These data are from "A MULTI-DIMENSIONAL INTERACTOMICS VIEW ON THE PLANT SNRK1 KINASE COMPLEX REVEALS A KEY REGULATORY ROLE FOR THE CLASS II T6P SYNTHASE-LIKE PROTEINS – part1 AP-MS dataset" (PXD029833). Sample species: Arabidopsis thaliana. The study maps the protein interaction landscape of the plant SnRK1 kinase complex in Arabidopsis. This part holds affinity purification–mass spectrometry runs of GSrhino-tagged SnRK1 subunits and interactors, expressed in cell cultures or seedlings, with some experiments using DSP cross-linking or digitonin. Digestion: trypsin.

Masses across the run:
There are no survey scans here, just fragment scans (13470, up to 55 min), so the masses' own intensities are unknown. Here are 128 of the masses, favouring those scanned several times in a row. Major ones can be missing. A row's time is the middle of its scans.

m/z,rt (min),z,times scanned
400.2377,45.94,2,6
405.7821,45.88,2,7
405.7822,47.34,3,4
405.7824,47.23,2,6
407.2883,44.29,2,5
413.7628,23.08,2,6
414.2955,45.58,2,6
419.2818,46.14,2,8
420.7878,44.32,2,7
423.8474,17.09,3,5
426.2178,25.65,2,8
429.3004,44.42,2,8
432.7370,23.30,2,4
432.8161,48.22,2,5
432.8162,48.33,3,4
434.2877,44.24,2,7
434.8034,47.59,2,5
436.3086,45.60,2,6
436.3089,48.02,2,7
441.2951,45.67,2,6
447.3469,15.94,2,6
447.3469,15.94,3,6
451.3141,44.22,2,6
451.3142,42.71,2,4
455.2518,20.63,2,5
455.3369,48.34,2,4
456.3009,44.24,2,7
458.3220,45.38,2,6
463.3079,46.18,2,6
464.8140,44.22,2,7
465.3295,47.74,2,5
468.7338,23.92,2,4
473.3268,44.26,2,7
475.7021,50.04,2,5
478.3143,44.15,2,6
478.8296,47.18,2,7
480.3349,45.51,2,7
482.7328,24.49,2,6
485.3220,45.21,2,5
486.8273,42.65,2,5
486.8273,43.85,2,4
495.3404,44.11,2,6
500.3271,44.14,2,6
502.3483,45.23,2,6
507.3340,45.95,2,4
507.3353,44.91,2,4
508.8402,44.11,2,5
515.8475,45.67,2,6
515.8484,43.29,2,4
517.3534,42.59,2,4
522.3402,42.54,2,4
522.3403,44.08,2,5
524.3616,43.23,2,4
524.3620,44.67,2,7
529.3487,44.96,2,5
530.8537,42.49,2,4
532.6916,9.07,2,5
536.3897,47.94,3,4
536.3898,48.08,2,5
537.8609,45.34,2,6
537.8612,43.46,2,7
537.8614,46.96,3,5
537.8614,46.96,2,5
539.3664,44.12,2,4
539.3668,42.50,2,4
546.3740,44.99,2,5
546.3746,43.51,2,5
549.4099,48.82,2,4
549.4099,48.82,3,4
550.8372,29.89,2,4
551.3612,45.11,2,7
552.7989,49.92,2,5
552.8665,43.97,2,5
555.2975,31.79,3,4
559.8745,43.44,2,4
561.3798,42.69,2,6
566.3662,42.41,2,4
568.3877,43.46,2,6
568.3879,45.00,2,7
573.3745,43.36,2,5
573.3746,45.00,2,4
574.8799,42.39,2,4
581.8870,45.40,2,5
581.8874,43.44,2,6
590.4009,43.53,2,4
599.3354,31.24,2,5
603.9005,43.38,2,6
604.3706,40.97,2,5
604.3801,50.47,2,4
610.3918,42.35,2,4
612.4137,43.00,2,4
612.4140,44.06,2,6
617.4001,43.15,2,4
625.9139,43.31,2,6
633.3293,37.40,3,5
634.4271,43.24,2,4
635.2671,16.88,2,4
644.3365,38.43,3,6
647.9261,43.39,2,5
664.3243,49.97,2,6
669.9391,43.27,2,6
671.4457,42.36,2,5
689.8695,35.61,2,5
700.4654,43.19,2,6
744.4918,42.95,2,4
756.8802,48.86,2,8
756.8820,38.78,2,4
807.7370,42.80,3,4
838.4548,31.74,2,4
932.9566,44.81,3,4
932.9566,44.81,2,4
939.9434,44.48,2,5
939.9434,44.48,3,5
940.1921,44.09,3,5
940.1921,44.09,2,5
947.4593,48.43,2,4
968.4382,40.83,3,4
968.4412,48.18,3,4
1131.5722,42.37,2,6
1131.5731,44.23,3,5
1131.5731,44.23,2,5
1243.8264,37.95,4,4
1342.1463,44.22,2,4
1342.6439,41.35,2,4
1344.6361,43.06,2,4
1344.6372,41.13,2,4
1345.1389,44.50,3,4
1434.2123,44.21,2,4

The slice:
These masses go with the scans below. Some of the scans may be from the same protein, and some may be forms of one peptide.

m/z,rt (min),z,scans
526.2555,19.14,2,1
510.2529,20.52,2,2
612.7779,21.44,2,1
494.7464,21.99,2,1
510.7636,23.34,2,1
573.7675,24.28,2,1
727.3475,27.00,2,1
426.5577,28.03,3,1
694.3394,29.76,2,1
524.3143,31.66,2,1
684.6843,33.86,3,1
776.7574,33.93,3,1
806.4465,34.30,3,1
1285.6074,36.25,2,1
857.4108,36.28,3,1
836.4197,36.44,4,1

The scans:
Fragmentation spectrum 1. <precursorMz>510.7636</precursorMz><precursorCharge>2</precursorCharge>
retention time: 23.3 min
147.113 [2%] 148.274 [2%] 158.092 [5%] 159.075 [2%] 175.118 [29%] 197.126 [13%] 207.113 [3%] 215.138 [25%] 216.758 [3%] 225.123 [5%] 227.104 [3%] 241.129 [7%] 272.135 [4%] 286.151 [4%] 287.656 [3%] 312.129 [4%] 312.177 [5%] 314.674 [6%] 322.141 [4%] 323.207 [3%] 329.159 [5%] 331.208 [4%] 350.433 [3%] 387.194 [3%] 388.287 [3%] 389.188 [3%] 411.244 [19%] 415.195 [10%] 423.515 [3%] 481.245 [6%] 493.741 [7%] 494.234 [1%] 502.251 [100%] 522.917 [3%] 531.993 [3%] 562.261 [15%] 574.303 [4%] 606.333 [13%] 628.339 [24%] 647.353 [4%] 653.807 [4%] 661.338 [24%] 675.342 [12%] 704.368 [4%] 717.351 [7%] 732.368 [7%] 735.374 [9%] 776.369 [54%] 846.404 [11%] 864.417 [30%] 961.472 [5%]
Peptide matches:
1. REEFLGNR	0.99
Assigned peaks: y1 at 175.12; y5 at 606.33; y6 at 735.37; y7 at 864.42; b2 at 286.15; b3 at 415.20; b4 at 562.26; b5 at 675.34; b6 at 732.37; b7 at 846.40; y1-NH3 at 158.09; y2-NH3 at 272.14; y3-NH3 at 329.16; a3 at 387.19; a5 at 647.35; a6 at 704.37; prec-NH3(2+) at 502.25

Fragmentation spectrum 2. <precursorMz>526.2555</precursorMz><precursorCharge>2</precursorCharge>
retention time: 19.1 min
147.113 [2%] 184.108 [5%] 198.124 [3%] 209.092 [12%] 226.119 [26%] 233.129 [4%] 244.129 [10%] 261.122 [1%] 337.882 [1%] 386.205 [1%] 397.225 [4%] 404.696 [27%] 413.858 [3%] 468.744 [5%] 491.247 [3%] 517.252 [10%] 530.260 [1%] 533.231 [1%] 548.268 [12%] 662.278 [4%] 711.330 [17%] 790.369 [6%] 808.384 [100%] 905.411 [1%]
Peptide matches:
1. DKPYGSQEK	0.99
Assigned peaks: y1 at 147.11; y4 at 491.25; y5 at 548.27; y6 at 711.33; y7 at 808.38; y7(2+) at 404.70; y8(2+) at 468.74; b2 at 244.13; y3-H2O at 386.21; y5-H2O at 530.26; y7-H2O at 790.37; b2-H2O at 226.12; prec-H2O(2+) at 517.25; internal-PY-CO at 233.13; internal-PY at 261.12; internal-PYGSQE at 662.28

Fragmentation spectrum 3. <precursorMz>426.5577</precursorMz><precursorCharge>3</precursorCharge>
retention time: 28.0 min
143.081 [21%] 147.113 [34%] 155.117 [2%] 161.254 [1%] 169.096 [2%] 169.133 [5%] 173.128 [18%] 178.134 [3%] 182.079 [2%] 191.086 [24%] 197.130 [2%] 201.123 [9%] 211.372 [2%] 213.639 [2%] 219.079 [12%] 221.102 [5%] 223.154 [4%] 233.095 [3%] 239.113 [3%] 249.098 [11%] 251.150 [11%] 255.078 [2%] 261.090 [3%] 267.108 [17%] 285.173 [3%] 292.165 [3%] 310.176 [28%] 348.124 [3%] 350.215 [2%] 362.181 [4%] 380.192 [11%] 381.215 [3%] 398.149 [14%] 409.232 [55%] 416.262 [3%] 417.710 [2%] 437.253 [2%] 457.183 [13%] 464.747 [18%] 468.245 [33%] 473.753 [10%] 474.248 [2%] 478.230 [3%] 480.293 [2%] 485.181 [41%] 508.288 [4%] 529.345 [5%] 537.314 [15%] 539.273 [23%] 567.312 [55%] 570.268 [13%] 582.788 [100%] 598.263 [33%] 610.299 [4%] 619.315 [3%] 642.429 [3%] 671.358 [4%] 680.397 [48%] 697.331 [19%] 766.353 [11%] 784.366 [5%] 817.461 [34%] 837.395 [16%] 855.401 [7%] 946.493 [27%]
Peptide matches:
1. LSMEHIVSAYK	0.99
Assigned peaks: y1 at 147.11; y2 at 310.18; y3 at 381.22; y4 at 468.25; y5 at 567.31; y6 at 680.40; y7 at 817.46; y7(2+) at 409.23; y8 at 946.49; y8(2+) at 473.75; y9(2+) at 539.27; y10(2+) at 582.79; b2 at 201.12; b5 at 598.26; y2-H2O at 292.17; y8-H2O(2+) at 464.75; a2 at 173.13; a5 at 570.27; internal-SM-CO at 191.09; internal-SM at 219.08; internal-HI-CO at 223.15; internal-ME-CO at 233.10; internal-EH-CO at 239.11; internal-EH-H2O at 249.10; internal-HI at 251.15; internal-ME at 261.09; internal-EH at 267.11; internal-SME at 348.12; internal-EHI-H2O at 362.18; internal-EHI at 380.19; internal-MEH at 398.15; internal-HIVS at 437.25; internal-SMEH at 485.18

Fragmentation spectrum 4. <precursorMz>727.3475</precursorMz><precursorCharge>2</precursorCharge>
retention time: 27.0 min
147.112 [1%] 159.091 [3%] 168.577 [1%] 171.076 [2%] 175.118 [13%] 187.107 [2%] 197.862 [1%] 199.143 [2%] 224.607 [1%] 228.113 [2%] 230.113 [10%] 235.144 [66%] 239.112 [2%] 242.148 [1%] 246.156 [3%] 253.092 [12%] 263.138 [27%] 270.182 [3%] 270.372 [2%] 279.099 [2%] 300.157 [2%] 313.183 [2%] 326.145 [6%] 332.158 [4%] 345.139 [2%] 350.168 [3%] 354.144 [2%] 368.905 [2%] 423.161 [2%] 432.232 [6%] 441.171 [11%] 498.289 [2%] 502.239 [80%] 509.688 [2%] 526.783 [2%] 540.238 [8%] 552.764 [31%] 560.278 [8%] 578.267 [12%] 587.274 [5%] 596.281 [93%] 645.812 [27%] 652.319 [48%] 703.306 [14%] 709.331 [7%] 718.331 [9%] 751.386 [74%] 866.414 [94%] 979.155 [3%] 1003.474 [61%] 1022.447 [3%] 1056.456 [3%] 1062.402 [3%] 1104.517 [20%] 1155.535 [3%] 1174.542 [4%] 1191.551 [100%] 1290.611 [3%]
Peptide matches:
1. YVSTHDVGYWAR	0.99
Assigned peaks: y1 at 175.12; y2 at 246.16; y3 at 432.23; y5 at 652.32; y6 at 751.39; y7 at 866.41; y8 at 1003.47; y8(2+) at 502.24; y9 at 1104.52; y9(2+) at 552.76; y10 at 1191.55; y10(2+) at 596.28; y11 at 1290.61; y11(2+) at 645.81; b2 at 263.14; b3 at 350.17; b6 at 703.31; b9 at 1022.45; y4-NH3 at 578.27; y10-H2O(2+) at 587.27; b3-H2O at 332.16; a2 at 235.14; prec-H2O(2+) at 718.33; internal-VS at 187.11; internal-TH at 239.11; internal-HD at 253.09; internal-STH at 326.15; internal-STHD at 441.17; Imm-W at 159.09

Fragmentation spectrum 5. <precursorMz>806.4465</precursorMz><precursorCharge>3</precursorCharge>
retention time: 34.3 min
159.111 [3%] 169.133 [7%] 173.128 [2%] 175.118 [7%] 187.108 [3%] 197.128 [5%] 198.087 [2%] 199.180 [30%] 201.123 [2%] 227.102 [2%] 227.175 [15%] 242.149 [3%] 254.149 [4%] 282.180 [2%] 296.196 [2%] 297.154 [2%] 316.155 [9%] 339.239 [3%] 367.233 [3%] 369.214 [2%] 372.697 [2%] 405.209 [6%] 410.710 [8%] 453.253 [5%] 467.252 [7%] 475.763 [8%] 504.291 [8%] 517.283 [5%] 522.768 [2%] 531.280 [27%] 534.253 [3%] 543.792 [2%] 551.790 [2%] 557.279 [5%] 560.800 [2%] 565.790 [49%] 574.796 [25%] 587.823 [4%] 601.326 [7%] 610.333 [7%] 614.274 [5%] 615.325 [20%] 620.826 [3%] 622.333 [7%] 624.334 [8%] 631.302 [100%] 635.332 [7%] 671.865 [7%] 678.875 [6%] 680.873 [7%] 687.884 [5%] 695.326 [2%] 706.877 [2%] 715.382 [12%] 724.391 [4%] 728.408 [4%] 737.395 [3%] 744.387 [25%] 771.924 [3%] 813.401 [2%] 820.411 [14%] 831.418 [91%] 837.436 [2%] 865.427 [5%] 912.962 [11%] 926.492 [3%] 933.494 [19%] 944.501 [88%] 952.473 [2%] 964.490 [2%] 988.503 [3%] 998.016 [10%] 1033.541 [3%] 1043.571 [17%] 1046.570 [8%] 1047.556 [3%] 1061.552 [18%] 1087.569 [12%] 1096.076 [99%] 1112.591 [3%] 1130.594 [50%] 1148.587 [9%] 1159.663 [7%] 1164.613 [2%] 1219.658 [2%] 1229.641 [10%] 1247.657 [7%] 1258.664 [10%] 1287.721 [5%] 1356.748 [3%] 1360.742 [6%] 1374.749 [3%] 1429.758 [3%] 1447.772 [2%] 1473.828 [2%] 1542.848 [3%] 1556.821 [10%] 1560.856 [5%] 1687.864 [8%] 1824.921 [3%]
Peptide matches:
1. ILPVGIHMGQLQSVLSLPETER	0.99
Assigned peaks: y1 at 175.12; y3 at 405.21; y4 at 534.25; y5 at 631.30; y5(2+) at 316.16; y6 at 744.39; y6(2+) at 372.70; y7 at 831.42; y8 at 944.50; y9 at 1043.57; y10 at 1130.59; y11 at 1258.66; y14 at 1556.82; y15 at 1687.86; y16 at 1824.92; y16(2+) at 912.96; y18(2+) at 998.02; y19(2+) at 1047.56; y20(2+) at 1096.08; b2 at 227.18; b10 at 1046.57; b11 at 1159.66; b12 at 1287.72; b13 at 1374.75; b13(2+) at 687.88; b14 at 1473.83; y5-NH3 at 614.27; y7-H2O at 813.40; y8-H2O at 926.49; y10-H2O at 1112.59; y11-H2O(2+) at 620.83; y20-NH3(2+) at 1087.57; b13-H2O at 1356.75; b13-H2O(2+) at 678.88; b14-H2O(2+) at 728.41; a2 at 199.18; internal-SV-CO at 159.11; internal-PV-CO at 169.13; internal-LS-CO at 173.13; internal-SV at 187.11; internal-PV at 197.13; internal-LS at 201.12; internal-PE at 227.10; internal-QL at 242.15; internal-PVG at 254.15; internal-LPVG at 367.23; internal-PVGIH at 504.29; internal-PVGIHM at 635.33

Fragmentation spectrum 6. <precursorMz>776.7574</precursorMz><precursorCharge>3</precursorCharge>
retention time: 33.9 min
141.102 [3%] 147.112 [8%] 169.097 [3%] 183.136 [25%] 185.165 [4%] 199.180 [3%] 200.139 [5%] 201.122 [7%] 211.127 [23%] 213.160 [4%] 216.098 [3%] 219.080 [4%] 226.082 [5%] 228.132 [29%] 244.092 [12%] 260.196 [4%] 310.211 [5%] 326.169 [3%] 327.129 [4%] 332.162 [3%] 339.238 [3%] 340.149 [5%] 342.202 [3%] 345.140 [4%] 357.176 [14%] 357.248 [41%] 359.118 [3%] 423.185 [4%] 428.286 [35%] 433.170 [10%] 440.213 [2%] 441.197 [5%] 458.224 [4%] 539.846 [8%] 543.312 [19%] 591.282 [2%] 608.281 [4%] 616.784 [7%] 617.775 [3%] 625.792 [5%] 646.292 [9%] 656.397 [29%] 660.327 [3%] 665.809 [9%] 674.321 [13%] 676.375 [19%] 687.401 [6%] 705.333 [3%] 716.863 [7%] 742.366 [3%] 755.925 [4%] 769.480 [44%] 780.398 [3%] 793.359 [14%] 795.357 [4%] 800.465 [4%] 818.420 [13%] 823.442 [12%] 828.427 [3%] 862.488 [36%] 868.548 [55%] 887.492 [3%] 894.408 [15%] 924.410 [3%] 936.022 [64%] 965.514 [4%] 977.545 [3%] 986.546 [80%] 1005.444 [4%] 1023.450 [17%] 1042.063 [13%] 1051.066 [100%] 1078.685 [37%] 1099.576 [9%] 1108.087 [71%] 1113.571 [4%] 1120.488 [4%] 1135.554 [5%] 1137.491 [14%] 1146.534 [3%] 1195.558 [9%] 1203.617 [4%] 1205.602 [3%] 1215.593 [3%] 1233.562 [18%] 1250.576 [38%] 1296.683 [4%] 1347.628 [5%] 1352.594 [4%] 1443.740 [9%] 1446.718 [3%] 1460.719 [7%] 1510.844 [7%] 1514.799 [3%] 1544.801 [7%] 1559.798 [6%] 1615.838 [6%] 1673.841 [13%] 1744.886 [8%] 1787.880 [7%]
Peptide matches:
1. INETFGRPGYDPIVLIDAPLK	0.99
Assigned peaks: y1 at 147.11; y2 at 260.20; y3 at 357.25; y4 at 428.29; y5 at 543.31; y6 at 656.40; y7 at 769.48; y8 at 868.55; y10 at 1078.69; y10(2+) at 539.85; y14 at 1510.84; y14(2+) at 755.93; y16(2+) at 862.49; y17(2+) at 936.02; y18(2+) at 986.55; y19(2+) at 1051.07; y20(2+) at 1108.09; b2 at 228.13; b3 at 357.18; b4 at 458.22; b7 at 818.42; b10 at 1135.55; b11 at 1250.58; b11(2+) at 625.79; b12 at 1347.63; b12(2+) at 674.32; b13 at 1460.72; b14(2+) at 780.40; y3-H2O at 339.24; y18-H2O(2+) at 977.55; y19-H2O(2+) at 1042.06; y20-NH3(2+) at 1099.58; b3-NH3 at 340.15; b4-H2O at 440.21; b4-NH3 at 441.20; b11-NH3 at 1233.56; b11-H2O(2+) at 616.78; b12-NH3(2+) at 665.81; b15-NH3(2+) at 828.43; a2 at 200.14; internal-AP-CO at 141.10; internal-AP at 169.10; internal-IV-CO at 185.17; internal-IV at 213.16; internal-NE-CO at 216.10; internal-NE-H2O at 226.08; internal-NE at 244.09; internal-PIV at 310.21; internal-DPI at 326.17; internal-NET-H2O at 327.13; internal-LID at 342.20; internal-NET at 345.14; internal-PGYD at 433.17

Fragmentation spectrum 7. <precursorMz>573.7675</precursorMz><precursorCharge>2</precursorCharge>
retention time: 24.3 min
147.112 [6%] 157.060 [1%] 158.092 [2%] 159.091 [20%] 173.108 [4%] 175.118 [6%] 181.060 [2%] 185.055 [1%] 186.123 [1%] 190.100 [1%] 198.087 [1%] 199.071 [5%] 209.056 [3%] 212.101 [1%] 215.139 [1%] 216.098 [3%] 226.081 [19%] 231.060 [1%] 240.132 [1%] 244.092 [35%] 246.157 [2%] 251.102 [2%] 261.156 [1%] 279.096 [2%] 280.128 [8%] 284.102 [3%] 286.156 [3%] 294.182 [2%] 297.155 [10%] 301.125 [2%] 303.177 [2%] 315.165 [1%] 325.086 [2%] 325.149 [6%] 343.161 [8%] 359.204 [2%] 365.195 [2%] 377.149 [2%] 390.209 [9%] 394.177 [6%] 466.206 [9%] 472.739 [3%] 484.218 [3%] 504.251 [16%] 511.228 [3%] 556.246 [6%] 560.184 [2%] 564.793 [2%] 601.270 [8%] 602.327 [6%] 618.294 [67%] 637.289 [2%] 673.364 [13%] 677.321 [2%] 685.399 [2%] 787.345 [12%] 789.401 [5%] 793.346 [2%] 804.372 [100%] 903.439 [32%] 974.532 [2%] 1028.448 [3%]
Peptide matches:
1. ENVWNNSGAR	0.99
Assigned peaks: y1 at 175.12; y2 at 246.16; y3 at 303.18; y4 at 390.21; y5 at 504.25; y6 at 618.29; y7 at 804.37; y8 at 903.44; b2 at 244.09; b3 at 343.16; y1-NH3 at 158.09; y6-NH3 at 601.27; y7-NH3 at 787.35; y7-NH3(2+) at 394.18; b2-H2O at 226.08; b3-H2O at 325.15; b4-H2O at 511.23; a2 at 216.10; a3 at 315.17; internal-VW at 286.16; Imm-W at 159.09

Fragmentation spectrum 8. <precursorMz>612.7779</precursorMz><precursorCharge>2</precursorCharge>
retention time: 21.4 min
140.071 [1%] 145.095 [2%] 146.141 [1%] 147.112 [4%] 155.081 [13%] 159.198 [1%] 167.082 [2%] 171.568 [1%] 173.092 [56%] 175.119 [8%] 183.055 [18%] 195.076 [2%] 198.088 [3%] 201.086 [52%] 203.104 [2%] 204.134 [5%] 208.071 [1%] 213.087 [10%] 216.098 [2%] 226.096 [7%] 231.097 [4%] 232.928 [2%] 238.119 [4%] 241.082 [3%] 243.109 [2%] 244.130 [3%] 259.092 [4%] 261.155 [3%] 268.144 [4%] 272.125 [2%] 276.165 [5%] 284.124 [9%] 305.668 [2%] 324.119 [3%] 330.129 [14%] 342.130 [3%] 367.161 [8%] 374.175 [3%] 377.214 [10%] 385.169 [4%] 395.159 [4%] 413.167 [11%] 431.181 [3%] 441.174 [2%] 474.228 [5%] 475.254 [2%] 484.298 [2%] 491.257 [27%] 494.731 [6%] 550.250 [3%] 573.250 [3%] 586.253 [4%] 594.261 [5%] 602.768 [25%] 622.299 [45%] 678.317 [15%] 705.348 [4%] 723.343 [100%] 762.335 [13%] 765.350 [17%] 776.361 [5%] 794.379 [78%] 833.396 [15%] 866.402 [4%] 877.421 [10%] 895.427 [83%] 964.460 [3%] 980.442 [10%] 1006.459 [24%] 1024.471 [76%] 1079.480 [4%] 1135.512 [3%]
Peptide matches:
1. AEETATMNTTR	0.99
Assigned peaks: y1 at 175.12; y2 at 276.17; y3 at 377.21; y4 at 491.26; y5 at 622.30; y6 at 723.34; y7 at 794.38; y8 at 895.43; y9 at 1024.47; b2 at 201.09; b3 at 330.13; b4 at 431.18; y4-NH3 at 474.23; y8-H2O at 877.42; y9-H2O at 1006.46; y10-H2O at 1135.51; b4-H2O at 413.17; a2 at 173.09; internal-NT-H2O at 198.09; internal-TT at 203.10; internal-ET-H2O at 213.09; internal-NT at 216.10; internal-ET at 231.10; internal-EE-H2O at 241.08; internal-EE at 259.09

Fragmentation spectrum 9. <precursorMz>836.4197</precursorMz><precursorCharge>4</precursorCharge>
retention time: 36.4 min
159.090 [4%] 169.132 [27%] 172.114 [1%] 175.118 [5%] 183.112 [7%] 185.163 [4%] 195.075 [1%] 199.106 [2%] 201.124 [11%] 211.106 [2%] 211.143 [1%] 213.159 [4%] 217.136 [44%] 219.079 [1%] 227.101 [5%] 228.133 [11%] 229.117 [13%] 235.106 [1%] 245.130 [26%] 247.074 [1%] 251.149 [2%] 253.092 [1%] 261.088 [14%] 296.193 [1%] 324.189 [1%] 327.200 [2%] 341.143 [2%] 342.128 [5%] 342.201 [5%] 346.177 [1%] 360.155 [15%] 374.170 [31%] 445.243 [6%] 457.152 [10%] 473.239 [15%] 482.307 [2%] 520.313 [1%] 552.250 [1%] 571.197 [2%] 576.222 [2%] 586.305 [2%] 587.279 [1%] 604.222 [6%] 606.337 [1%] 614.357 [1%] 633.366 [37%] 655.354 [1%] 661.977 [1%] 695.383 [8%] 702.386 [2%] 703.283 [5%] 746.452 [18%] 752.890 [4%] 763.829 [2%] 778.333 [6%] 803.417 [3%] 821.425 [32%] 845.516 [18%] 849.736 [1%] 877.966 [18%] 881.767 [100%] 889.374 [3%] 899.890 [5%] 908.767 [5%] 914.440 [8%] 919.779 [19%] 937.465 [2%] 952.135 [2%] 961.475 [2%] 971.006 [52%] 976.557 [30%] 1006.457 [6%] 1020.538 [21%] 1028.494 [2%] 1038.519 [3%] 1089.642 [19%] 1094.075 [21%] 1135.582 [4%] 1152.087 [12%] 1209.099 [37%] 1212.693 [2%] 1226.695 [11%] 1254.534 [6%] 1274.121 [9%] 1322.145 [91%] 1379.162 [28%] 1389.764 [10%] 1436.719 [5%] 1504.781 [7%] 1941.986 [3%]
Peptide matches:
1. IMEVINPEDDFVWIHDYHLMVLPTFLR	0.99
Assigned peaks: y1 at 175.12; y5 at 633.37; y6 at 746.45; y7 at 845.52; y8 at 976.56; y9 at 1089.64; y10 at 1226.70; y11 at 1389.76; y11(2+) at 695.38; y12 at 1504.78; y12(2+) at 752.89; y13(2+) at 821.43; y14(2+) at 877.97; y15(2+) at 971.01; y16(2+) at 1020.54; y17(2+) at 1094.08; y19(2+) at 1209.10; y21(2+) at 1322.15; y21(3+) at 881.77; y22(2+) at 1379.16; y22(3+) at 919.78; b2 at 245.13; b3 at 374.17; b4 at 473.24; a2 at 217.14; a3 at 346.18; a4 at 445.24; internal-VI-CO at 185.16; internal-PT at 199.11; internal-EV-CO at 201.12; internal-EV-H2O at 211.11; internal-LP at 211.14; internal-VI at 213.16; internal-PE at 227.10; internal-IN at 228.13; internal-EV at 229.12; internal-IH at 251.15; internal-HD at 253.09; internal-ME at 261.09; internal-EVI-H2O at 324.19; internal-VIN at 327.20; internal-NPE at 341.14; internal-PED at 342.13; internal-EVI at 342.20; internal-MEV at 360.16; internal-PEDD at 457.15; internal-WIHD at 552.25; internal-PEDDF at 604.22; internal-PEDDFV at 703.28; Imm-W at 159.09

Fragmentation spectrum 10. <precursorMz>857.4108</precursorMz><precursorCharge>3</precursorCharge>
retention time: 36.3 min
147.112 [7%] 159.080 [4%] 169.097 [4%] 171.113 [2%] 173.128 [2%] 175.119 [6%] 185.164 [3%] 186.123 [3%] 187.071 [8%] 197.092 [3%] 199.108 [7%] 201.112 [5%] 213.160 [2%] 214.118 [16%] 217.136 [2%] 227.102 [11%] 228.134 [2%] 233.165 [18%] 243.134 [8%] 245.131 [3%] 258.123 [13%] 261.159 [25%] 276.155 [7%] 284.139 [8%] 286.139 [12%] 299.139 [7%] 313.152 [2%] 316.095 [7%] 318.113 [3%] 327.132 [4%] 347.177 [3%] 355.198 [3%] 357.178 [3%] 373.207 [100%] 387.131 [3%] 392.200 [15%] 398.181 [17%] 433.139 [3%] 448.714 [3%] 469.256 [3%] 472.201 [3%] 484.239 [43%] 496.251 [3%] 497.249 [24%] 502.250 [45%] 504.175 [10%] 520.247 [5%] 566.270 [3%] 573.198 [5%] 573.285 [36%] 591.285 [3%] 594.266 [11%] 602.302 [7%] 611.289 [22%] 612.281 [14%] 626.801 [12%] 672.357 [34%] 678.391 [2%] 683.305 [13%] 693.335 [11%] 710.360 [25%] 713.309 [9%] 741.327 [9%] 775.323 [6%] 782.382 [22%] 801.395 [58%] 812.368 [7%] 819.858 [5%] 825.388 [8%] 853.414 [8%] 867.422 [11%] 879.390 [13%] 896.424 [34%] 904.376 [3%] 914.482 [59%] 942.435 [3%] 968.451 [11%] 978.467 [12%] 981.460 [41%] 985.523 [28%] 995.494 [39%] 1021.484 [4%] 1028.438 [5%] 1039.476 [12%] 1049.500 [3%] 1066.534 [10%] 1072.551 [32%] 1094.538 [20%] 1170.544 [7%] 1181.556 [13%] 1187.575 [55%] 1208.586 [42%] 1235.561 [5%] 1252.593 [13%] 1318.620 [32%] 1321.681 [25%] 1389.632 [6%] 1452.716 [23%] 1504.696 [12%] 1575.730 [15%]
Peptide matches:
1. VNPWNVDAVADAMDSALEVAEPEK	0.99
Assigned peaks: y1 at 147.11; y2 at 276.16; y3 at 373.21; y4 at 502.25; y5 at 573.29; y6 at 672.36; y7 at 801.40; y8 at 914.48; y9 at 985.52; y10 at 1072.55; y11 at 1187.58; y12 at 1318.62; y15 at 1575.73; b2 at 214.12; b4 at 497.25; b5 at 611.29; b6 at 710.36; b7 at 825.39; b8 at 896.42; b9 at 995.49; b10 at 1066.53; b11 at 1181.56; b12 at 1252.59; y3-H2O at 355.20; y4-H2O at 484.24; y7-H2O(2+) at 392.20; y11-NH3 at 1170.54; b2-NH3 at 197.09; b5-NH3 at 594.27; b6-NH3 at 693.34; b8-NH3 at 879.39; b9-NH3 at 978.47; b10-NH3 at 1049.50; b12-NH3 at 1235.56; a2 at 186.12; a4 at 469.26; internal-AV at 171.11; internal-DA at 187.07; internal-EP-CO at 199.11; internal-EP at 227.10; internal-LE at 243.13; internal-PW at 284.14; internal-VDA at 286.14; internal-DAM at 318.11; internal-DAVA at 357.18; internal-NPW at 398.18; internal-DAMD at 433.14
Apparently also in the isolation window: FLMLNLNEIESSFR, charge 2, m/z 856.94; its peaks: y1 at 175.12; b2 at 261.16; y4 at 496.25; y7 at 867.42; y8 at 981.46; y10 at 1208.59; y12 at 1452.72

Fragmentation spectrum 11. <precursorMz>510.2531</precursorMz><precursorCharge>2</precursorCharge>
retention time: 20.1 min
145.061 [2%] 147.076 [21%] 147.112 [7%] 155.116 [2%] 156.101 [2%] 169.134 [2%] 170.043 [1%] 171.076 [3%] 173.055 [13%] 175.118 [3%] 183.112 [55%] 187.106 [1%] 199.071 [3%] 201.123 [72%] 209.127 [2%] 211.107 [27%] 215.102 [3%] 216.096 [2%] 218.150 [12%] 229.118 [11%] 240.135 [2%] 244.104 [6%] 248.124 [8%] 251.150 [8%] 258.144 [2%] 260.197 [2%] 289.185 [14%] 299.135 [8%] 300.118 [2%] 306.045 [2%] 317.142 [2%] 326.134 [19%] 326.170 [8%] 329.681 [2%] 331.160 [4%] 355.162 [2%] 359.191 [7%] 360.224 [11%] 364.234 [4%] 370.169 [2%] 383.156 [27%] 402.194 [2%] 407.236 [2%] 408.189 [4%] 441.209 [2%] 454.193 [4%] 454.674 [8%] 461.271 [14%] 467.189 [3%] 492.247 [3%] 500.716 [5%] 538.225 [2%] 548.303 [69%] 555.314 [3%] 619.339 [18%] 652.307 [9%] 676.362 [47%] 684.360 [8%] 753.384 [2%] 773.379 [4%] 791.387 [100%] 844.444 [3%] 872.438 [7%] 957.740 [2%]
Peptide matches:
1. EVDGASTAAAK	0.99
Assigned peaks: y1 at 147.11; y2 at 218.15; y3 at 289.19; y4 at 360.22; y5 at 461.27; y6 at 548.30; y7 at 619.34; y8 at 676.36; y9 at 791.39; b2 at 229.12; y8-H2O(2+) at 329.68; y9-H2O at 773.38; y10-H2O at 872.44; b2-H2O at 211.11; b3-H2O at 326.13; b4-H2O at 383.16; b5-H2O at 454.19; a2 at 201.12; internal-DG-CO at 145.06; internal-DG at 173.06; internal-VD-CO at 187.11; internal-VD at 215.10; internal-GAS at 216.10; internal-GAST at 317.14; internal-ASTA at 331.16

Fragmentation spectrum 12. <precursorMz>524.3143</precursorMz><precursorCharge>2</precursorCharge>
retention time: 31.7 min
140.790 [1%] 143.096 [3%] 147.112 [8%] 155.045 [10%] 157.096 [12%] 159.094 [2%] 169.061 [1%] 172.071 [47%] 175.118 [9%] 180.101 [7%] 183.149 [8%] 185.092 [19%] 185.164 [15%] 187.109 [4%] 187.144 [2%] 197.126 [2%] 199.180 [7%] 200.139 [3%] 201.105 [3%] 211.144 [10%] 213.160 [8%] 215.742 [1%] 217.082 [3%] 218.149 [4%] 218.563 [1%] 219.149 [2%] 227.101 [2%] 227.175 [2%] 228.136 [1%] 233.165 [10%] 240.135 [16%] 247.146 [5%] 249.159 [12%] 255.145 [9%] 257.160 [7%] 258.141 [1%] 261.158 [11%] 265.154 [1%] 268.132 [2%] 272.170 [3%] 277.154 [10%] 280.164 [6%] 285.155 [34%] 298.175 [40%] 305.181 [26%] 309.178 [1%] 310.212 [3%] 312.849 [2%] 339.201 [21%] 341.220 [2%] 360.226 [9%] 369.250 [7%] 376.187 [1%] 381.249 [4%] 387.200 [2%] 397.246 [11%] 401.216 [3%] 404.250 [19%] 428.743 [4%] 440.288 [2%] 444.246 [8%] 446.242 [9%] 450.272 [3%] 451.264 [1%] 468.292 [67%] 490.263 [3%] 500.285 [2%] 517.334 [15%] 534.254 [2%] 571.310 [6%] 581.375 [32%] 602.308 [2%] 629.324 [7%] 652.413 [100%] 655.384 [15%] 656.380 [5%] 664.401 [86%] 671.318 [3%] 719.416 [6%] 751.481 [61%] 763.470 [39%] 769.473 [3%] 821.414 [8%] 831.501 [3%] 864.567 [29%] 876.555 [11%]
Peptide matches:
1. GNLVFIVSAK	0.99
Assigned peaks: y1 at 147.11; y2 at 218.15; y3 at 305.18; y4 at 404.25; y5 at 517.33; y6 at 664.40; y7 at 763.47; y8 at 876.56; b2 at 172.07; b3 at 285.16; y2-H2O at 200.14; b2-NH3 at 155.05; b3-NH3 at 268.13; a3 at 257.16; internal-LVF at 360.23

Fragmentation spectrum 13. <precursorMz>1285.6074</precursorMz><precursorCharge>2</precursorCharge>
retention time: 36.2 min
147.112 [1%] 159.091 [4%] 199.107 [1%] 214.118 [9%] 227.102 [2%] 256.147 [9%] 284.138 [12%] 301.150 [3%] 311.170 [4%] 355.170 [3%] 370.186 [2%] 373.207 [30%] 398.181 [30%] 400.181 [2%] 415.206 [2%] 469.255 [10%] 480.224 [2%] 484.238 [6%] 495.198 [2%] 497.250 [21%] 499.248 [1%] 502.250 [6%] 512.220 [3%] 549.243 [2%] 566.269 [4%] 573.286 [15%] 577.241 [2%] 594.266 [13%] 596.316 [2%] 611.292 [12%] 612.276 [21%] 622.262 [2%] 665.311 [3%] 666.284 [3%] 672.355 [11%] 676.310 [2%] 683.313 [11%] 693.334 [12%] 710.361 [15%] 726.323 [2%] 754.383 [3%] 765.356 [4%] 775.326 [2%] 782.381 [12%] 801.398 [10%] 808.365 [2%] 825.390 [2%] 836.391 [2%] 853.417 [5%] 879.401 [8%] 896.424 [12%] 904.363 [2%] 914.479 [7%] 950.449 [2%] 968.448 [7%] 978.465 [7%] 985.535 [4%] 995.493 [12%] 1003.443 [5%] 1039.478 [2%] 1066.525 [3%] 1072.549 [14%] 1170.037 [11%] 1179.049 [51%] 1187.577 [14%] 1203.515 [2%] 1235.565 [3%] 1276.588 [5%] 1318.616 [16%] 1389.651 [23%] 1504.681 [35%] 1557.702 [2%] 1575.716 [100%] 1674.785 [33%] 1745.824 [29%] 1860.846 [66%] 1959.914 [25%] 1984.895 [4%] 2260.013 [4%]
Same neutral mass as scan 10, at another charge and at about the same time. The peaks in common include that scan's y5, y6, y7, y8, y10, y11, y12 and y15.
Peptide matches:
1. VNPWNVDAVADAMDSALEVAEPEK	0.98
Assigned peaks: y1 at 147.11; y3 at 373.21; y4 at 502.25; y5 at 573.29; y6 at 672.36; y7 at 801.40; y8 at 914.48; y10 at 1072.55; y11 at 1187.58; y12 at 1318.62; y13 at 1389.65; y14 at 1504.68; y15 at 1575.72; y16 at 1674.79; y17 at 1745.82; y18 at 1860.85; y19 at 1959.91; y22(2+) at 1179.05; b2 at 214.12; b3 at 311.17; b4 at 497.25; b5 at 611.29; b6 at 710.36; b7 at 825.39; b8 at 896.42; b9 at 995.49; b10 at 1066.53; y4-H2O at 484.24; y15-H2O at 1557.70; y22-H2O(2+) at 1170.04; b4-NH3 at 480.22; b5-NH3 at 594.27; b6-NH3 at 693.33; b7-NH3 at 808.37; b8-NH3 at 879.40; b9-NH3 at 978.47; b12-NH3 at 1235.57; a4 at 469.26; prec-H2O(2+) at 1276.59; internal-EP-CO at 199.11; internal-EP at 227.10; internal-PW at 284.14; internal-NPW at 398.18; internal-NVDA at 400.18; internal-NPWN at 512.22; internal-PWNVD at 612.28; internal-PWNVDA at 683.31; Imm-W at 159.09

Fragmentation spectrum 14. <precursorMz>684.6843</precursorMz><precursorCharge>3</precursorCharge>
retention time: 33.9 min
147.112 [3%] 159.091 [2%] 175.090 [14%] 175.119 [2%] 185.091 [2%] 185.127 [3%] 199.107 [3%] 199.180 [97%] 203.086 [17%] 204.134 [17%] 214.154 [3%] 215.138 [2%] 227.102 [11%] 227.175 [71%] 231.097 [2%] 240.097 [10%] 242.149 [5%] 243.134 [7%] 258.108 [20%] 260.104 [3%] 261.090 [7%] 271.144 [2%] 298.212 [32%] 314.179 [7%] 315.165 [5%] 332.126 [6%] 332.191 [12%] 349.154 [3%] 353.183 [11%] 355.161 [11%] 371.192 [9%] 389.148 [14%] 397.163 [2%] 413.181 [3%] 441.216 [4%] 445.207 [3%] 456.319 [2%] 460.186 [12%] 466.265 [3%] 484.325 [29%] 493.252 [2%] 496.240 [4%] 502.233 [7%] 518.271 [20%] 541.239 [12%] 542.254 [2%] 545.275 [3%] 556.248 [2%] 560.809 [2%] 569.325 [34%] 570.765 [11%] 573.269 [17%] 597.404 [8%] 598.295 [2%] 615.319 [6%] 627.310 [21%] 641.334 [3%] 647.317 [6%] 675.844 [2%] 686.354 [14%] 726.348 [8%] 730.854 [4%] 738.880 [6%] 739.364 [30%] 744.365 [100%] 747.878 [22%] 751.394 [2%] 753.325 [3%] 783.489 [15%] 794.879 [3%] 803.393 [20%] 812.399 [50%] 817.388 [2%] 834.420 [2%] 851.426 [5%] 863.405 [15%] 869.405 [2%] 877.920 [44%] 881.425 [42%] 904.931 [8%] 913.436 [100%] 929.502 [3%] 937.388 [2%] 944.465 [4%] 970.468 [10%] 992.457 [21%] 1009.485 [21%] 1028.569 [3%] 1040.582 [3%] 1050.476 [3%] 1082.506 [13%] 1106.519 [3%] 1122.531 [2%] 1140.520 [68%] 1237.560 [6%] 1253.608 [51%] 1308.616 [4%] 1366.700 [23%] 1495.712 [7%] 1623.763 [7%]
Peptide matches:
1. LLAMEQLLMQHPEWQGK	0.99
Assigned peaks: y1 at 147.11; y2 at 204.13; y3 at 332.19; y4 at 518.27; y5 at 647.32; y6 at 744.37; y7 at 881.43; y7(2+) at 441.22; y8 at 1009.49; y9 at 1140.52; y9(2+) at 570.77; y10 at 1253.61; y10(2+) at 627.31; y11 at 1366.70; y12(2+) at 747.88; y13(2+) at 812.40; y14(2+) at 877.92; y15(2+) at 913.44; b2 at 227.18; b3 at 298.21; b6 at 686.35; y3-H2O at 314.18; y3-NH3 at 315.17; y8-NH3 at 992.46; y8-H2O(2+) at 496.24; y12-H2O(2+) at 738.88; y12-NH3(2+) at 739.36; y13-H2O(2+) at 803.39; y14-NH3(2+) at 869.41; y15-NH3(2+) at 904.93; b16-H2O(2+) at 944.47; a2 at 199.18; internal-AM-CO at 175.09; internal-LA at 185.13; internal-PE-CO at 199.11; internal-AM at 203.09; internal-QL-CO at 214.15; internal-PE at 227.10; internal-EQ-H2O at 240.10; internal-QL at 242.15; internal-EQ at 258.11; internal-MQ at 260.10; internal-ME at 261.09; internal-AME at 332.13; internal-EQL-H2O at 353.18; internal-EQL at 371.19; internal-MEQ at 389.15; internal-MQH at 397.16; internal-PEW at 413.18; internal-LAME at 445.21; internal-AMEQ at 460.19; internal-MEQL at 502.23; internal-PEWQ at 541.24; Imm-W at 159.09

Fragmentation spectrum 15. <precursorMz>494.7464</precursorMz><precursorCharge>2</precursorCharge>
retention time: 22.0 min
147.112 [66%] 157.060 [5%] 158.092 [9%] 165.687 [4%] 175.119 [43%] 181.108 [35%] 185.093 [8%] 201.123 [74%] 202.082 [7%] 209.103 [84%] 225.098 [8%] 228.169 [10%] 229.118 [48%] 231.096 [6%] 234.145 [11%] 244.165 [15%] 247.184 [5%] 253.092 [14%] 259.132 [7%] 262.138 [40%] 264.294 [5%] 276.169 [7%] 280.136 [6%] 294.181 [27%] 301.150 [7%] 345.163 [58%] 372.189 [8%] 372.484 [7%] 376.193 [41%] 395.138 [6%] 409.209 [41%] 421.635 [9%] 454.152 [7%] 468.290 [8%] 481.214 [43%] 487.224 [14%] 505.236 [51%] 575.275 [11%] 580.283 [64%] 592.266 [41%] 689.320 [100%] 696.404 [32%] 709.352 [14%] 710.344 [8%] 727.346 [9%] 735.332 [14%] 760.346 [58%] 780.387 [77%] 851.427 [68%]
Peptide matches:
1. HAASNVFDK	0.99
Assigned peaks: y1 at 147.11; y2 at 262.14; y3 at 409.21; y6 at 709.35; y7 at 780.39; y8 at 851.43; b2 at 209.10; b3 at 280.14; b5 at 481.21; b6 at 580.28; b7 at 727.35; a2 at 181.11; internal-SN at 202.08; internal-SNV at 301.15; internal-ASNV at 372.19

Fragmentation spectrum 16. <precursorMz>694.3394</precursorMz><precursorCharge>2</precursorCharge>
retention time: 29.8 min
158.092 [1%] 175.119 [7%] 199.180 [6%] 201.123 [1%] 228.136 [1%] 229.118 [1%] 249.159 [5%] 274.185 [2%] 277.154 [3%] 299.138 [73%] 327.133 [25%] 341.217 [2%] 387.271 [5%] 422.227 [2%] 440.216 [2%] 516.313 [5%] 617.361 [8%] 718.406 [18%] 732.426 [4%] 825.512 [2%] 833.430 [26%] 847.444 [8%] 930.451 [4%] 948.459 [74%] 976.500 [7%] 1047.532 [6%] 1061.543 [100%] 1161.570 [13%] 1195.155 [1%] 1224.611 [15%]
Peptide matches:
1. YYLDDTTEIVR	0.99
Assigned peaks: y1 at 175.12; y2 at 274.19; y3 at 387.27; y4 at 516.31; y5 at 617.36; y6 at 718.41; y7 at 833.43; y8 at 948.46; y9 at 1061.54; y10 at 1224.61; b2 at 327.13; b3 at 440.22; y1-NH3 at 158.09; y8-H2O at 930.45; a2 at 299.14; internal-LD-CO at 201.12; internal-LD at 229.12; internal-YL-CO at 249.16; internal-YL at 277.15

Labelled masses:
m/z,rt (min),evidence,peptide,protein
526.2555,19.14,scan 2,DKPYGSQEK,MOS1
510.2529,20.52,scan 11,EVDGASTAAAK,F4D11.190
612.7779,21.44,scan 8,AEETATMNTTR,MOS1
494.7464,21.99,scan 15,HAASNVFDK,Uncharacterized protein (A0A178V8C7)
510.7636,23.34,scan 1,REEFLGNR,MOS1
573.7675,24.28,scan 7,ENVWNNSGAR,Uncharacterized protein (A0A178V8C7)
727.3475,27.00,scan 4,YVSTHDVGYWAR,TPS6
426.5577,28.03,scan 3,LSMEHIVSAYK,TPS6
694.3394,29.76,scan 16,YYLDDTTEIVR,TPS6
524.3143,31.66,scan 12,GNLVFIVSAK,TPS6
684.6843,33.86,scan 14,LLAMEQLLMQHPEWQGK,TPS6
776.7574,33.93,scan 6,INETFGRPGYDPIVLIDAPLK,TPS6
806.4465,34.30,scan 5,ILPVGIHMGQLQSVLSLPETER,TPS6
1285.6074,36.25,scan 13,VNPWNVDAVADAMDSALEVAEPEK,TPS6
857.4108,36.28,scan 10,VNPWNVDAVADAMDSALEVAEPEK,TPS6
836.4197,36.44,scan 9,IMEVINPEDDFVWIHDYHLMVLPTFLR,TPS6

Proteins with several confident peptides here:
- Scans 1, 2 and 8: 3 peptides of Protein MODIFIER OF SNC1 1 (MOS1, Q9SB63). These scans cover residues 456-463, 864-874 and 1249-1257 of its 1412 residues.
- Scans 3, 4, 5, 6, 9, 10, 12, 13, 14 and 16: 9 peptides of Alpha,alpha-trehalose-phosphate synthase [UDP-forming] 6 (TPS6, Q94AH8). These scans cover residues 199-225, 309-330, 363-379, 410-430, 505-528, 538-549, 588-598, 639-648 and 835-845 of its 860 residues.
- Scans 7 and 15: 2 peptides of Uncharacterized protein (AXX17_At3g44550, A0A178V8C7). These scans cover residues 326-334 and 403-412 of its 2221 residues.